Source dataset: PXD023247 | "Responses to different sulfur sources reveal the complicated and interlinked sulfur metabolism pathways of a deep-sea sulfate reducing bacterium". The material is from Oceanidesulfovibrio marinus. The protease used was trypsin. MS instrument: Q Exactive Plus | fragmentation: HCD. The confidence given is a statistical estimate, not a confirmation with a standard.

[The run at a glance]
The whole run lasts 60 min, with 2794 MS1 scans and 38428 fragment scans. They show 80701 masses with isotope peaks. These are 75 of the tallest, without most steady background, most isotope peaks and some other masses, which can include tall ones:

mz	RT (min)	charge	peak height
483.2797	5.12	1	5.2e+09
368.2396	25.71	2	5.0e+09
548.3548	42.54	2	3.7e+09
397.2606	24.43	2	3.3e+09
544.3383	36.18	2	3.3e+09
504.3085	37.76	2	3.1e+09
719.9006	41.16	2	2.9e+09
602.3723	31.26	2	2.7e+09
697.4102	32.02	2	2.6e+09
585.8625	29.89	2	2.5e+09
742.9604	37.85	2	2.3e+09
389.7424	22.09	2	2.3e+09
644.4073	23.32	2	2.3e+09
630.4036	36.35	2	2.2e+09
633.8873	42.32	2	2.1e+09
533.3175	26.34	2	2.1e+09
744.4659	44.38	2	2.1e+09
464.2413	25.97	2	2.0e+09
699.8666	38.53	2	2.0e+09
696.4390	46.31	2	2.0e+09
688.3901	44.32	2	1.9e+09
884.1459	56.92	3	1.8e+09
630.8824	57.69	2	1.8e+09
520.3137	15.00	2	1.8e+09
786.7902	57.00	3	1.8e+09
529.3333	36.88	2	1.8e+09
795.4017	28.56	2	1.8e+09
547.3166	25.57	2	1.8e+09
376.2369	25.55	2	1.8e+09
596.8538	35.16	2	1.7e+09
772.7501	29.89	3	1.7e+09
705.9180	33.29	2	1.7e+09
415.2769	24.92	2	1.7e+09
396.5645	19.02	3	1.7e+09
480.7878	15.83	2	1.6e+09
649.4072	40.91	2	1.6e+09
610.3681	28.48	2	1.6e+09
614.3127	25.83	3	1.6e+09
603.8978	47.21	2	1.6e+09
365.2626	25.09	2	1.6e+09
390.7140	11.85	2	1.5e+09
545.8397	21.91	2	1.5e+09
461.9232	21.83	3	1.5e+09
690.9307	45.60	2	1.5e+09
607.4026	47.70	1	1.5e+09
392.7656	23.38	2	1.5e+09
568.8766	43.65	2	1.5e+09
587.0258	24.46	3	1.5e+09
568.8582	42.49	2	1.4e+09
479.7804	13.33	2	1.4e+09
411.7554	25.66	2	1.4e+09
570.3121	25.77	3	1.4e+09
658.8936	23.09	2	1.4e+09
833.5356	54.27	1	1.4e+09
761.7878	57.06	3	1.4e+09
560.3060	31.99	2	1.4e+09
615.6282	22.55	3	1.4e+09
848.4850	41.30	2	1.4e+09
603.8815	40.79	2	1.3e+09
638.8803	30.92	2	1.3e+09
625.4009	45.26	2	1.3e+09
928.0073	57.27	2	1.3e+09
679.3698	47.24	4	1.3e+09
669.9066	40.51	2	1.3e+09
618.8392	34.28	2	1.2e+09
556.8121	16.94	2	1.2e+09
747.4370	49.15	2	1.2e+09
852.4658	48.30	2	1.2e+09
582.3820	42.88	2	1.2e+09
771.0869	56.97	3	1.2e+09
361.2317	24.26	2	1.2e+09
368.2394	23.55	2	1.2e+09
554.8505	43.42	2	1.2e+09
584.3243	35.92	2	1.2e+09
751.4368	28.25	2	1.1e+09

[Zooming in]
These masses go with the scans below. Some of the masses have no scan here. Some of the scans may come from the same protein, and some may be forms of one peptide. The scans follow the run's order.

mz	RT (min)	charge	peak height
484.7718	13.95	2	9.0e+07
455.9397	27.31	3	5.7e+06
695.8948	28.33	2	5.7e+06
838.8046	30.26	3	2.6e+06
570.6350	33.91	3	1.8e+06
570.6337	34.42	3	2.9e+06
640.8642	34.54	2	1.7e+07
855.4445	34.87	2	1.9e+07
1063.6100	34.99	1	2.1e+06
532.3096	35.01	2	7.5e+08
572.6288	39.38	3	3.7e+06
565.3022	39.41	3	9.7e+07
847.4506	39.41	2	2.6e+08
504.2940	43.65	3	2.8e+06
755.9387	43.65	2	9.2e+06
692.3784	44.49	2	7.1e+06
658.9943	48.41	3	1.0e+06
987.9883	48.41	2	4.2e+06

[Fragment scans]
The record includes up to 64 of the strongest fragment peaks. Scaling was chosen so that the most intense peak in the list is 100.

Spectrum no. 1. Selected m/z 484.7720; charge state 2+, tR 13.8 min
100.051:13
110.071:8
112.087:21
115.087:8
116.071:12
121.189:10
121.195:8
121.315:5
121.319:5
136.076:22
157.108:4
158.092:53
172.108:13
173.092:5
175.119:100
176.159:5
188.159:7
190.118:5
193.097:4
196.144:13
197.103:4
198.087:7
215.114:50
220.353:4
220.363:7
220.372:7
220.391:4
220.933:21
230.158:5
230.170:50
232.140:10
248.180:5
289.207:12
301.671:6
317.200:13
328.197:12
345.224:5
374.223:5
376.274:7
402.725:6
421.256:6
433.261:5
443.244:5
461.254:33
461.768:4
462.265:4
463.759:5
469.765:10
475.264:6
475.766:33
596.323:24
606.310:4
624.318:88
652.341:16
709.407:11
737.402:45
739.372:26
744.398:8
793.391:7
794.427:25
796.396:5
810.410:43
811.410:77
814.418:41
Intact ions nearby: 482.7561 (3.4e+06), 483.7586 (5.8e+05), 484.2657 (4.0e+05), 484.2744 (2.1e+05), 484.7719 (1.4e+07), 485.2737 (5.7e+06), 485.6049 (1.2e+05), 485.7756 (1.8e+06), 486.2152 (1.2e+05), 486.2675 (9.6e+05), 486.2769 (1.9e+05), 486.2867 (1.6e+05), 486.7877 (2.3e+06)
Peak identities:
175.119,y1
232.140,y2
345.224,y3
652.341,y6
317.200,b1
374.223,b2
461.254,b3
624.318,b4
737.402,b5
794.427,b6
157.108,y1-H2O
158.092,y1-NH3
215.114,y2-NH3
328.197,y3-NH3
443.244,b3-H2O
606.310,b4-H2O
289.207,a1
433.261,a3
596.323,a4
709.407,a5
475.766,prec-H2O 2+
112.087,Imm-R-NH3
136.076,Imm-Y
230.170,whole tag
Match: [TMT6plex]-SGSYLGR
Est. probability: 0.99

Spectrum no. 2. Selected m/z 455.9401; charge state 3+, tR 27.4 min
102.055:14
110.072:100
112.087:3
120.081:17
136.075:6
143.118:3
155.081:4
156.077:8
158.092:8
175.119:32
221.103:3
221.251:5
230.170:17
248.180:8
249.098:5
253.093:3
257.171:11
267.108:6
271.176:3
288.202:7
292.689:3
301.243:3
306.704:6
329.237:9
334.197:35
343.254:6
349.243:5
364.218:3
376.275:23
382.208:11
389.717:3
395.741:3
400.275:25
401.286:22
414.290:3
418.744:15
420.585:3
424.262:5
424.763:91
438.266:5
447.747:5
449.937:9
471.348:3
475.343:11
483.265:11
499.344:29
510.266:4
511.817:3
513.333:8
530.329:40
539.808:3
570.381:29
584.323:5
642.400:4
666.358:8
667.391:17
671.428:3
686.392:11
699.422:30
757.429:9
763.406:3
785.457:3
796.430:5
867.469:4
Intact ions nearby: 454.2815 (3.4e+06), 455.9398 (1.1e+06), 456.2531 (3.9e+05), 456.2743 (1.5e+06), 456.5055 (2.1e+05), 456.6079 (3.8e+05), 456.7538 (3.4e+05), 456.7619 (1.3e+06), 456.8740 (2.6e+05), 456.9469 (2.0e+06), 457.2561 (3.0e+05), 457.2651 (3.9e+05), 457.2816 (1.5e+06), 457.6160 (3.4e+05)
Peak identities:
175.119,y1
288.202,y2
401.286,y3
530.329,y4
667.391,y5
334.197,y5 2+
796.430,y6
867.469,y7
329.237,b1
400.275,b2
499.344,b3
570.381,b4
699.422,b5
418.744,b6 2+
483.265,b7 2+
539.808,b8 2+
158.092,y1-NH3
271.176,y2-NH3
389.717,y6-H2O 2+
301.243,a1
471.348,a3
671.428,a5
449.937,prec-H2O 3+
249.098,int EH-H2O
267.108,int EH
102.055,Imm-E
110.072,Imm-H
112.087,Imm-R-NH3
230.170,whole tag
Match: [TMT6plex]-VAVAEHELIR
Est. probability: 0.99

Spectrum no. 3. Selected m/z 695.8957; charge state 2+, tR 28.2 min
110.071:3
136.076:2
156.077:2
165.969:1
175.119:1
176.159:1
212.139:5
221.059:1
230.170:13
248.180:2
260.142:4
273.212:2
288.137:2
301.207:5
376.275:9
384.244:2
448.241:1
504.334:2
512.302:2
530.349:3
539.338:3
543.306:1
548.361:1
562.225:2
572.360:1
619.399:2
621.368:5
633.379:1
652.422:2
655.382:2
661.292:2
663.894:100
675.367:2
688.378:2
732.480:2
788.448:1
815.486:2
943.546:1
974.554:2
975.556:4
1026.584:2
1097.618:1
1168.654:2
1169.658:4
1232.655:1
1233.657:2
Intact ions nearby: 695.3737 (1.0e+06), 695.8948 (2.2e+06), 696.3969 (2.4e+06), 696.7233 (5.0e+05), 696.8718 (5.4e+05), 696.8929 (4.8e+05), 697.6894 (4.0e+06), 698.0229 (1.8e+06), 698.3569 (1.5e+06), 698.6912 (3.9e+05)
Peak identities:
376.275,y1
539.338,y2
652.422,y3
815.486,y4
943.546,y5
301.207,b1
448.241,b2
1026.584,y6-CH4SO
384.244,b2-CH4SO
512.302,b3-CH4SO
675.367,b4-CH4SO
788.448,b5-CH4SO
273.212,a1
663.894,prec-CH4SO 2+
136.076,Imm-Y
230.170,whole tag
Match: [TMT6plex]-AM[Oxidation]QYLYK[TMT6plex]
Est. probability: 0.90

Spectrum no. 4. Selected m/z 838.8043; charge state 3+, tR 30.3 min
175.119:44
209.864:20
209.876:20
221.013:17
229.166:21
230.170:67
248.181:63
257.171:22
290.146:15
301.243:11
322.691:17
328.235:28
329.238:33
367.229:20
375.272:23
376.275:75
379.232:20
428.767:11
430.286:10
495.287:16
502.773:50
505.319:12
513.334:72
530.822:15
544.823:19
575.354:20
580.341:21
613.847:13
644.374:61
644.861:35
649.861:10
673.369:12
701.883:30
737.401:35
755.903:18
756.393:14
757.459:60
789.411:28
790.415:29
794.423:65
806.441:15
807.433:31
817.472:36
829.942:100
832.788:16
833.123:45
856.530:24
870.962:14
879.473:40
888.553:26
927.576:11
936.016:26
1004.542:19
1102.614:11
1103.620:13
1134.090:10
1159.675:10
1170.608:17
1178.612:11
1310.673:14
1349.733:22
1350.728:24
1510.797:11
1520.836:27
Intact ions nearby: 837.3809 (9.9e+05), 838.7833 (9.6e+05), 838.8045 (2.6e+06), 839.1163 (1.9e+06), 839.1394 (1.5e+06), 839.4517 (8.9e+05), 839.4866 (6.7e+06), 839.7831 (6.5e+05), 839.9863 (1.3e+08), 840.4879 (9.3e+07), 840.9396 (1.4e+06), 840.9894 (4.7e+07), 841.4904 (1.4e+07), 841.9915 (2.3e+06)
Peak identities:
376.275,y1
613.847,y8 2+
1159.675,b10
927.576,y6-NH3
832.788,prec-H2O 3+
833.123,prec-NH3 3+
230.170,whole tag
Match: [TMT6plex]-NGLASFVAVAEH[Oxidation]ELIRADK[TMT6plex]
Est. probability: 0.35
Lower-ranked matches: [TMT6plex]-EDALVGDLLAEIK[TMT6plex]DRENR (confidence 0.10)
Another sequence also explains some of the peaks.

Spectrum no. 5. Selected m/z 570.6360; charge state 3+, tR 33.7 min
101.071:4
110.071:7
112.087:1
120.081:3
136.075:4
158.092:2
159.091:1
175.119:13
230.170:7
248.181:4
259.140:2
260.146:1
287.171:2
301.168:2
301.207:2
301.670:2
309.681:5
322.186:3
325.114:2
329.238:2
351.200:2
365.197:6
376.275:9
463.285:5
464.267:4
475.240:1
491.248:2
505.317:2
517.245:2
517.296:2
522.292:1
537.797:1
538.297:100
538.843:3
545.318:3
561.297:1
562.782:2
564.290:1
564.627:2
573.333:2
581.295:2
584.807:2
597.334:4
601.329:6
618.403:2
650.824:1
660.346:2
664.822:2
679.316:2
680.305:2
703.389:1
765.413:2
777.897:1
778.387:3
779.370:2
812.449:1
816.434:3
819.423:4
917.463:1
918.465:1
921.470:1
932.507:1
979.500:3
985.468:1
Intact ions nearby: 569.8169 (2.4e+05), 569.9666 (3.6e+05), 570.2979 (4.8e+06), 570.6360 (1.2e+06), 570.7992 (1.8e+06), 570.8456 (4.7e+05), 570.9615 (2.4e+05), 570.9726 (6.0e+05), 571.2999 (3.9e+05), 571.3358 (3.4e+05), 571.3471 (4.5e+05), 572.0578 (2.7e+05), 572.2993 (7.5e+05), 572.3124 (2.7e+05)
Peak identities:
175.119,y1
322.186,y2
679.316,y5
778.387,y6
491.248,b2
819.423,b6
932.507,b7
158.092,y1-NH3
564.627,prec-H2O 3+
112.087,Imm-R-NH3
120.081,Imm-F
230.170,whole tag
Match: [TMT6plex]-NM[Oxidation]LTGGIVENNFR
Est. probability: 0.90

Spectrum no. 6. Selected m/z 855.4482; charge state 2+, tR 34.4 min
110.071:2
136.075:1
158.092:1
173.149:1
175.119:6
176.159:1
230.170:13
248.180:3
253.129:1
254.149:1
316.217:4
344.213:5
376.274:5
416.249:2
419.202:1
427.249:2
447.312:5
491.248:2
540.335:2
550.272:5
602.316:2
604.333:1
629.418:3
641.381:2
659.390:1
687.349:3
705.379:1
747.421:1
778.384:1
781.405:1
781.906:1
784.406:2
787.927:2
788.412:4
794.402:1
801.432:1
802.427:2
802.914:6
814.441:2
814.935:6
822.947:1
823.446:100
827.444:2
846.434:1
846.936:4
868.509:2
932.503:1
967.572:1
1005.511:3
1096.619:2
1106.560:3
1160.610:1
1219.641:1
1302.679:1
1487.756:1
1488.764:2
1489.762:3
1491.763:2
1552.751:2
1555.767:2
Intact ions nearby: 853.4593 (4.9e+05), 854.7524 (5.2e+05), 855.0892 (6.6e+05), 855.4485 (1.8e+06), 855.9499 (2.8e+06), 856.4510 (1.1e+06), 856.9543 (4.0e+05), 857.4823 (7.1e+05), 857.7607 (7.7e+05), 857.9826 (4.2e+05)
Same neutral mass as scan 5, at another charge. The peaks in common include scan 5's b2, b7, y1 and y6.
Peak identities:
175.119,y1
550.272,y4
778.384,y6
1005.511,y9
1106.560,y10
1219.641,y11
344.213,b1
491.248,b2
604.333,b3
705.379,b4
932.503,b7
1160.610,b9
158.092,y1-NH3
419.202,y3-NH3
1302.679,y12-CH4SO
427.249,b2-CH4SO
540.335,b3-CH4SO
641.381,b4-CH4SO
868.509,b7-CH4SO
967.572,b8-CH4SO
1096.619,b9-CH4SO
316.217,a1
823.446,prec-CH4SO 2+
846.434,prec-H2O 2+
846.936,prec-NH3 2+
230.170,whole tag
Match: [TMT6plex]-NM[Oxidation]LTGGIVENNFR
Est. probability: 0.99

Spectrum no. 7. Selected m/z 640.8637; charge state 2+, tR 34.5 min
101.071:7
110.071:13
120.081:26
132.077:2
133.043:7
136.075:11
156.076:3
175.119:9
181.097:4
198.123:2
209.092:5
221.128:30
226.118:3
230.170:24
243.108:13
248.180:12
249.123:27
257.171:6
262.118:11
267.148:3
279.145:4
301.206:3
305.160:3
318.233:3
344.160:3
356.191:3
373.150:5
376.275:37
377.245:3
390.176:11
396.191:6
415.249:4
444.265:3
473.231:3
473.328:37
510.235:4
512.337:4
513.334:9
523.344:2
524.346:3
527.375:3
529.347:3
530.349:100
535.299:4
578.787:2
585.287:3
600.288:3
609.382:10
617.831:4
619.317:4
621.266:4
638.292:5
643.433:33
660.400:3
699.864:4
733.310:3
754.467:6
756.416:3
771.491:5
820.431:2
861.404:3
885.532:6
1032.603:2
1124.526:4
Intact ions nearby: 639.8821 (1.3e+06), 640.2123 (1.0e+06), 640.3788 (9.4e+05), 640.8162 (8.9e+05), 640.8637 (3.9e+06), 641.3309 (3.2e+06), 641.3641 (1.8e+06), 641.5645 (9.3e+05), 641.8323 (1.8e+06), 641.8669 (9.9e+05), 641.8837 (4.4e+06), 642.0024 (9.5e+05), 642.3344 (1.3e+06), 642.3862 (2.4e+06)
Peak identities:
376.275,y1
473.328,y2
530.349,y3
643.433,y4
771.491,y5
885.532,y6
1032.603,y7
249.123,b2
396.191,b3
510.235,b4
638.292,b5
512.337,y3-H2O
754.467,y5-NH3
621.266,b5-NH3
221.128,a2
243.108,int NQ
262.118,int FN
356.191,int NQI
390.176,int FNQ
101.071,Imm-Q
120.081,Imm-F
230.170,whole tag
Match: TFFNQIGPK[TMT6plex]
Est. probability: 0.99

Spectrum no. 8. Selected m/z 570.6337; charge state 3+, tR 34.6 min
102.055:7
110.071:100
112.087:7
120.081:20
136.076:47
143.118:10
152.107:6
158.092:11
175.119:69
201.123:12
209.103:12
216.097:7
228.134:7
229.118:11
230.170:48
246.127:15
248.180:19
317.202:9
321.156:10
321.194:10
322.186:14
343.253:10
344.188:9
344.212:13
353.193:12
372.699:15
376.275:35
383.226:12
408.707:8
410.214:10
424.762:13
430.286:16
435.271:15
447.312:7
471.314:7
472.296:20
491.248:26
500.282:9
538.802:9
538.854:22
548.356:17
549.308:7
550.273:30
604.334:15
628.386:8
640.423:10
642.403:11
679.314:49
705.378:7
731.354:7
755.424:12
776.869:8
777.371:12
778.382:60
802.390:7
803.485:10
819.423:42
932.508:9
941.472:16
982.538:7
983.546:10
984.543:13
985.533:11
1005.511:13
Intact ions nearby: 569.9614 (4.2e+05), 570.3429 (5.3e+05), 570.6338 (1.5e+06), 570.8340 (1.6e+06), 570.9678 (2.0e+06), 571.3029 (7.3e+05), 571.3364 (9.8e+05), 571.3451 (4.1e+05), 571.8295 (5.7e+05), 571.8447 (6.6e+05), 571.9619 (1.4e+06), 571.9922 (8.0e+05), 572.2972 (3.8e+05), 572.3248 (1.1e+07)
The same neutral mass as scan 6, at another charge and at about the same time. Recurring here: scan 6's b2, b3, b4, b7, y1, y4, y6 and y9.
Peak identities:
175.119,y1
322.186,y2
550.273,y4
679.314,y5
778.382,y6
1005.511,y9
344.212,b1
491.248,b2
604.334,b3
705.378,b4
819.423,b6
932.508,b7
158.092,y1-NH3
755.424,b6-CH4SO
802.390,b6-NH3
216.097,int TGG
228.134,int GGI
102.055,Imm-E
112.087,Imm-R-NH3
120.081,Imm-F
230.170,whole tag
Match: [TMT6plex]-NM[Oxidation]LTGGIVENNFR
Est. probability: 0.99

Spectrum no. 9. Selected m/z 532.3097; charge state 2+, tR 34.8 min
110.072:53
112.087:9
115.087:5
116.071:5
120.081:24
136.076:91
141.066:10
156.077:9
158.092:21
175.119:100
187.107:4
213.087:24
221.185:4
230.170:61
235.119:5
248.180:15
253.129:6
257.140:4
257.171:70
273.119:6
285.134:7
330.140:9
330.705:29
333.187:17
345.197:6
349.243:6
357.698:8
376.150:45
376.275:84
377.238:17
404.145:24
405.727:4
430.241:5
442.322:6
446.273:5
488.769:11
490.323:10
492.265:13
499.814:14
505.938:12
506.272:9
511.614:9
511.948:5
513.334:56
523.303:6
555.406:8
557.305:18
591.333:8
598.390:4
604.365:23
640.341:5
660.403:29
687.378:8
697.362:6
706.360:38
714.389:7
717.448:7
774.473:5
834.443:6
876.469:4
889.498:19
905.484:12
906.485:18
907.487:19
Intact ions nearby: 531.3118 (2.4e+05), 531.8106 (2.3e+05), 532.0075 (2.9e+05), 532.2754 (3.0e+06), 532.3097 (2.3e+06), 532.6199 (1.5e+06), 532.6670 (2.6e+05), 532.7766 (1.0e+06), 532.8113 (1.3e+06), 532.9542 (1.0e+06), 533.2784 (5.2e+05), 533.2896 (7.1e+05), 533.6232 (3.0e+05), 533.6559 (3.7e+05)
Peak identities:
175.119,y1
687.378,y6
377.238,b1
490.323,b2
604.365,b3
717.448,b4
774.473,b5
889.498,b6
158.092,y1-NH3
273.119,y2-NH3
330.140,y3-NH3
349.243,a1
523.303,prec-H2O 2+
112.087,Imm-R-NH3
120.081,Imm-F
230.170,whole tag
Match: [TMT6plex]-FINIGDR
Est. probability: 0.98

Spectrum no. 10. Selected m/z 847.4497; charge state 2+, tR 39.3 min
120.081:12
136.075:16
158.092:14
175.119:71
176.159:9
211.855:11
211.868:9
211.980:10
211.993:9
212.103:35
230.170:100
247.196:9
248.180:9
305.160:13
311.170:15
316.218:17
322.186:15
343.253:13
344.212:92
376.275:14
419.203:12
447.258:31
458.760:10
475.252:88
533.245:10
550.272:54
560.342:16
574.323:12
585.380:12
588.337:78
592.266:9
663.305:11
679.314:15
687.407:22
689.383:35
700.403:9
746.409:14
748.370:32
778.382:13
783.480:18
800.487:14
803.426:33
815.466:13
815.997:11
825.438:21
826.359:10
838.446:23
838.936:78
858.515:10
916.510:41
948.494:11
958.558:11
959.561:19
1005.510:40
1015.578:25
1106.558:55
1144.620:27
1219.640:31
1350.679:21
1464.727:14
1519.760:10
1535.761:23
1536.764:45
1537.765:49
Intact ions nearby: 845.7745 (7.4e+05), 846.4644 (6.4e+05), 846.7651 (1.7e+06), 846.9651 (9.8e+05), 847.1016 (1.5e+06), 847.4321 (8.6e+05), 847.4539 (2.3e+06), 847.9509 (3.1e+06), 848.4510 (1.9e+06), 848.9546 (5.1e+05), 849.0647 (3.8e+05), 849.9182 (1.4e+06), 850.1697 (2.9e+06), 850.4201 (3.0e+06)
Relative to scan 8, this peptide measures about 15.99 Da lighter. Recurring here: scan 8's b1, y1, y2, y4, y5, y6 and y9. Moved by the same mass: that scan's b2 to 475.252, b3 to 588.337, b4 to 689.383, b6 to 803.426, b7 to 916.510.
Peak identities:
175.119,y1
322.186,y2
550.272,y4
679.314,y5
778.382,y6
948.494,y8
1005.510,y9
1106.558,y10
1219.640,y11
1350.679,y12
344.212,b1
475.252,b2
588.337,b3
689.383,b4
746.409,b5
803.426,b6
916.510,b7
1015.578,b8
1144.620,b9
1519.760,b12
158.092,y1-NH3
305.160,y2-NH3
419.203,y3-NH3
533.245,y4-NH3
316.218,a1
447.258,a2
560.342,a3
838.446,prec-H2O 2+
838.936,prec-NH3 2+
120.081,Imm-F
230.170,whole tag
Match: [TMT6plex]-NMLTGGIVENNFR
Est. probability: 0.99

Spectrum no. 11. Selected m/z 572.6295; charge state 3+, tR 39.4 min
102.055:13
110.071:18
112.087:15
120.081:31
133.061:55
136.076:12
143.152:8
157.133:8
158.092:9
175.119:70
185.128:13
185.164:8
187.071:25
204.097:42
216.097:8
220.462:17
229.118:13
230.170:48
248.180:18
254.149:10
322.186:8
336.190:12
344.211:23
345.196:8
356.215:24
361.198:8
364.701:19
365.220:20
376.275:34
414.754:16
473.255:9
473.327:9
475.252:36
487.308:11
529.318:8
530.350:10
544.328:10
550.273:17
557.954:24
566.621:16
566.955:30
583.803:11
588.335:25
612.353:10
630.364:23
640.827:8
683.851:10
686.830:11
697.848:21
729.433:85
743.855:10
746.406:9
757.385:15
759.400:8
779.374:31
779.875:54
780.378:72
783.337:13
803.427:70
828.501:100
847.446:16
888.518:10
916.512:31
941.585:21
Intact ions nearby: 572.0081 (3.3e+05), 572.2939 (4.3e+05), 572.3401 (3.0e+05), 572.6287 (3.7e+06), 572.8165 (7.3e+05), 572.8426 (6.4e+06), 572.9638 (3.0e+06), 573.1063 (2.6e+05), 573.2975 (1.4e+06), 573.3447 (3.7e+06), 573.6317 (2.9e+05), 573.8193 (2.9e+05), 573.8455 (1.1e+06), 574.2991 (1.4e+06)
Relative to scan 10, the neutral mass is about 21.98 Da heavier. Recurring here: scan 10's b2, b3, b5, b6, b7, y1, y2 and y4.
Peak identities:
175.119,y1
322.186,y2
550.273,y4
686.830,y12 2+
344.211,b1
475.252,b2
588.335,b3
746.406,b5
803.427,b6
916.512,b7
158.092,y1-NH3
783.337,y6-NH3
888.518,a7
566.621,prec-H2O 3+
566.955,prec-NH3 3+
216.097,int TGG
112.087,Imm-R-NH3
120.081,Imm-F
230.170,whole tag
Match: [TMT6plex]-NMLTGGIVENNFR plus a sodium ion in place of a proton (+21.982 Da), site not determined
Est. probability: 0.90

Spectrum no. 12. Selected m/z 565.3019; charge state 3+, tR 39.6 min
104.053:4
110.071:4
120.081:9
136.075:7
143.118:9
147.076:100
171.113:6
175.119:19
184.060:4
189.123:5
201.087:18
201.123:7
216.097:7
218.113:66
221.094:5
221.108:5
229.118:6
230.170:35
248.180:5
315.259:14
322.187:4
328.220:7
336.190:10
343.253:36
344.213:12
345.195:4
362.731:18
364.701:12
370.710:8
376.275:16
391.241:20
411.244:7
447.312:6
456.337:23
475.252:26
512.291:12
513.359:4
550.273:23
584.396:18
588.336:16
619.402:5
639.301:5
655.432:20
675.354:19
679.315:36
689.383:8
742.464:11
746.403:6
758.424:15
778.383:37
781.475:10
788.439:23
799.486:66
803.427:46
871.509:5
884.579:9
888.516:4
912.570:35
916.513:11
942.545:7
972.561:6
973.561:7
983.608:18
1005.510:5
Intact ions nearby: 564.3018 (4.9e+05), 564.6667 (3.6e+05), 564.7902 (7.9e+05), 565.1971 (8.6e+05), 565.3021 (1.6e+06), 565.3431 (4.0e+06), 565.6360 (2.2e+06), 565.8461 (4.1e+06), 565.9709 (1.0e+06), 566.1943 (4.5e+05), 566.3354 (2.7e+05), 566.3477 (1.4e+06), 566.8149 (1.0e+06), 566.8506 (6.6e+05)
Same neutral mass as scan 10, in a different charge state and at about the same time. Recurring here: that scan's b6, b7, y1, y2, y4, y5, y6 and y9.
Peak identities:
175.119,y1
322.187,y2
550.273,y4
679.315,y5
778.383,y6
1005.510,y9
344.213,b1
475.252,b2
588.336,b3
689.383,b4
746.403,b5
803.427,b6
916.513,b7
888.516,a7
216.097,int TGG
104.053,Imm-M
120.081,Imm-F
230.170,whole tag
Match: [TMT6plex]-NMLTGGIVENNFR
Est. probability: 0.99

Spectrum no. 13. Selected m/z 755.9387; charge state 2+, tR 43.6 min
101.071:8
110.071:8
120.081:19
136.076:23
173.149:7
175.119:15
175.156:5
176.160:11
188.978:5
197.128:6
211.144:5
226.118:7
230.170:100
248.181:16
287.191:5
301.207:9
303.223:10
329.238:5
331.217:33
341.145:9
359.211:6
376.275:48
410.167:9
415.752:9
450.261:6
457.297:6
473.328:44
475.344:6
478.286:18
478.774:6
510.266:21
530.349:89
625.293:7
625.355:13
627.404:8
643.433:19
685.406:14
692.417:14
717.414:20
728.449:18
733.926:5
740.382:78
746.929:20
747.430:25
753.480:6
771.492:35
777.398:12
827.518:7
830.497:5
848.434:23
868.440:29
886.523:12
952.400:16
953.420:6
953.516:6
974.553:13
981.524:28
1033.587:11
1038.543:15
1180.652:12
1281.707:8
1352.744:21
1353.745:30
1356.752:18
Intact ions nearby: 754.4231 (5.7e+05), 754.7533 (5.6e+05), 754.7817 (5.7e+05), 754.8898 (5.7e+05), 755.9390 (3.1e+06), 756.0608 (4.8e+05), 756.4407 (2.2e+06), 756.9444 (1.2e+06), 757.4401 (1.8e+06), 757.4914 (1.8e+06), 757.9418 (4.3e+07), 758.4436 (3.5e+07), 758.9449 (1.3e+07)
Compared with scan 7, the neutral mass is about 230.15 Da heavier. Recurring here: scan 7's y1, y2, y3, y4 and y5. Moved by the same mass: scan 7's b4 to 740.382, b5 to 868.440.
Peak identities:
376.275,y1
473.328,y2
530.349,y3
643.433,y4
771.492,y5
886.523,y6
1033.587,y7
1180.652,y8
331.217,b1
478.286,b2
625.355,b3
740.382,b4
868.440,b5
981.524,b6
1038.543,b7
303.223,a1
746.929,prec-H2O 2+
747.430,prec-NH3 2+
101.071,Imm-Q
120.081,Imm-F
230.170,whole tag
Match: [TMT6plex]-TFFN[Deamidated]QIGPK[TMT6plex]
Est. probability: 0.99

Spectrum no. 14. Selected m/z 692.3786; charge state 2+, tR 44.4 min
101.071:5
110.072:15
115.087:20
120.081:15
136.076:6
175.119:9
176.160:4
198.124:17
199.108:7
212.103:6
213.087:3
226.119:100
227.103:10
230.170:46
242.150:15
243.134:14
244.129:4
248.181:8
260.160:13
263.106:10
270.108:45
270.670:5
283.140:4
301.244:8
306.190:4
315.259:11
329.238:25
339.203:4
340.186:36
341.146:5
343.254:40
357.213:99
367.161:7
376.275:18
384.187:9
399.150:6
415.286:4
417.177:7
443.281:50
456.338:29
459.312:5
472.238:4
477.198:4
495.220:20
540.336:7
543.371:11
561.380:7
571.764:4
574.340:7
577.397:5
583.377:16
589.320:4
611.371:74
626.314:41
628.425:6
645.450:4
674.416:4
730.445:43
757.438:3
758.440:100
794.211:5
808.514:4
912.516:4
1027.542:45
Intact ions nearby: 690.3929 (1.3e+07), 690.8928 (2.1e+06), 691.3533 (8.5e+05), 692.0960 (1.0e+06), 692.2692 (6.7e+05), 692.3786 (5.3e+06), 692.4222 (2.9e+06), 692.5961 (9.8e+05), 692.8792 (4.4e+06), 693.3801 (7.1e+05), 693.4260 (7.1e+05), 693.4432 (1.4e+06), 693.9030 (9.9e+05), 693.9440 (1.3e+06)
Peak identities:
260.160,y2
357.213,y3
472.238,y4
626.314,y6
329.238,b1
443.281,b2
540.336,b3
611.371,b4
758.440,b5
912.516,b7
1027.542,b8
242.150,y2-H2O
243.134,y2-NH3
339.203,y3-H2O
340.186,y3-NH3
301.244,a1
415.286,a2
583.377,a4
730.445,a5
198.124,int PQ-CO
212.103,int NP
213.087,int DP
226.119,int PQ
270.108,int PGD
283.140,int NPA
341.146,int DPQ
367.161,int PGDP
417.177,int FPGD
495.220,int PGDPQ
101.071,Imm-Q
120.081,Imm-F
230.170,whole tag
Match: [TMT6plex]-VNPAFPGDPQI
Est. probability: 0.99

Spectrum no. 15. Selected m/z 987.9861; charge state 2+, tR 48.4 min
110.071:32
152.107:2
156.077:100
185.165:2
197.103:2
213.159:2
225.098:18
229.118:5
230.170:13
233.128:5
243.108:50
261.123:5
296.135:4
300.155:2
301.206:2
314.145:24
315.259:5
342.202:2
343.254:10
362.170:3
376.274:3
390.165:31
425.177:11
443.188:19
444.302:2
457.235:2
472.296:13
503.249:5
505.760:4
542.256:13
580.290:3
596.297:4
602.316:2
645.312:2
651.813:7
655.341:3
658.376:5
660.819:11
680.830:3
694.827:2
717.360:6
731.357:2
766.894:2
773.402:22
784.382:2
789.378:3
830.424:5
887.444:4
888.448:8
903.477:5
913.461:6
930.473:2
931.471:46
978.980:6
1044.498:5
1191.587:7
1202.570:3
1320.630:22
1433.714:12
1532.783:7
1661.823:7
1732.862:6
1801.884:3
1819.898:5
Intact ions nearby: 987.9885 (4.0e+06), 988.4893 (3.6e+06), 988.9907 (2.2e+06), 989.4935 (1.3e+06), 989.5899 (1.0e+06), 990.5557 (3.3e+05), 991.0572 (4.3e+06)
Peak identities:
156.077,y1
243.108,y2
314.145,y3
443.188,y4
542.256,y5
655.341,y6
784.382,y7
1044.498,y9
1202.570,y11
343.254,b1
472.296,b2
658.376,b3
773.402,b4
830.424,b5
931.471,b6
1191.587,b8
1320.630,b9
1433.714,b10
1532.783,b11
1661.823,b12
1732.862,b13
1819.898,b14
225.098,y2-H2O
296.135,y3-H2O
425.177,y4-H2O
913.461,b6-H2O
1801.884,b14-H2O
315.259,a1
444.302,a2
903.477,a6
978.980,prec-H2O 2+
185.165,int IV-CO
213.159,int IV
229.118,int VE
233.128,int PY-CO
261.123,int PY
300.155,int VEA
342.202,int EIV
362.170,int TPY
390.165,int PYE
503.249,int PYEI
602.316,int PYEIV
731.357,int PYEIVE
110.071,Imm-H
230.170,whole tag
Match: [TMT6plex]-IEWDGTPYEIVEASH
Est. probability: 0.99

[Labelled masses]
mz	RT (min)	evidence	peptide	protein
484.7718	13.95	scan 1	[TMT6plex]-SGSYLGR	efp
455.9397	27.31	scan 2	[TMT6plex]-VAVAEHELIR	Pyridoxamine 5'-phosphate oxidase family protein (A0A6P1ZK55)
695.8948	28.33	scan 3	[TMT6plex]-AM[Oxidation]QYLYK[TMT6plex]	efp
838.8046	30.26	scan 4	[TMT6plex]-NGLASFVAVAEH[Oxidation]ELIRADK[TMT6plex] (only a guess)	Pyridoxamine 5'-phosphate oxidase family protein (A0A6P1ZK55), if the peptide is right
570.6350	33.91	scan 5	[TMT6plex]-NM[Oxidation]LTGGIVENNFR	efp
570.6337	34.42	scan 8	[TMT6plex]-NM[Oxidation]LTGGIVENNFR	efp
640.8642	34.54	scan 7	TFFNQIGPK[TMT6plex]	Radical SAM protein (A0ABX6NEE4)
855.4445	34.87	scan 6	[TMT6plex]-NM[Oxidation]LTGGIVENNFR	efp
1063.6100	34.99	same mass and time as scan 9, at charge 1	[TMT6plex]-FINIGDR	efp
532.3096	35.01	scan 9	[TMT6plex]-FINIGDR	efp
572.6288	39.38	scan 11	[TMT6plex]-NMLTGGIVENNFR with a sodium ion in place of a proton (+21.982 Da) (unlocalised)	efp
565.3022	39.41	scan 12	[TMT6plex]-NMLTGGIVENNFR	efp
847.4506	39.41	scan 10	[TMT6plex]-NMLTGGIVENNFR	efp
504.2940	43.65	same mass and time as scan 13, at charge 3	[TMT6plex]-TFFN[Deamidated]QIGPK[TMT6plex]	Radical SAM protein (A0ABX6NEE4)
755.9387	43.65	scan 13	[TMT6plex]-TFFN[Deamidated]QIGPK[TMT6plex]	Radical SAM protein (A0ABX6NEE4)
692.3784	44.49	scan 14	[TMT6plex]-VNPAFPGDPQI	Pyridoxamine 5'-phosphate oxidase family protein (A0A6P1ZK55)
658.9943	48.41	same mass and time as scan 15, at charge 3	[TMT6plex]-IEWDGTPYEIVEASH	efp
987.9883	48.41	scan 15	[TMT6plex]-IEWDGTPYEIVEASH	efp

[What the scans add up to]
- Scans 1, 3, 5, 6, 8, 9, 10, 11, 12 and 15: 5 peptides of Elongation factor P (efp, A0A6P1ZJR4). These scans cover residues 13-27, 43-55, 69-75, 165-171 and 178-184 of its 188 residues.
- Scans 2 and 14: 2 peptides of Pyridoxamine 5'-phosphate oxidase family protein (DQK91_10980, A0A6P1ZK55). These scans cover residues 73-82 and 151-161 of its 161 residues. Scan 4 may belong here too.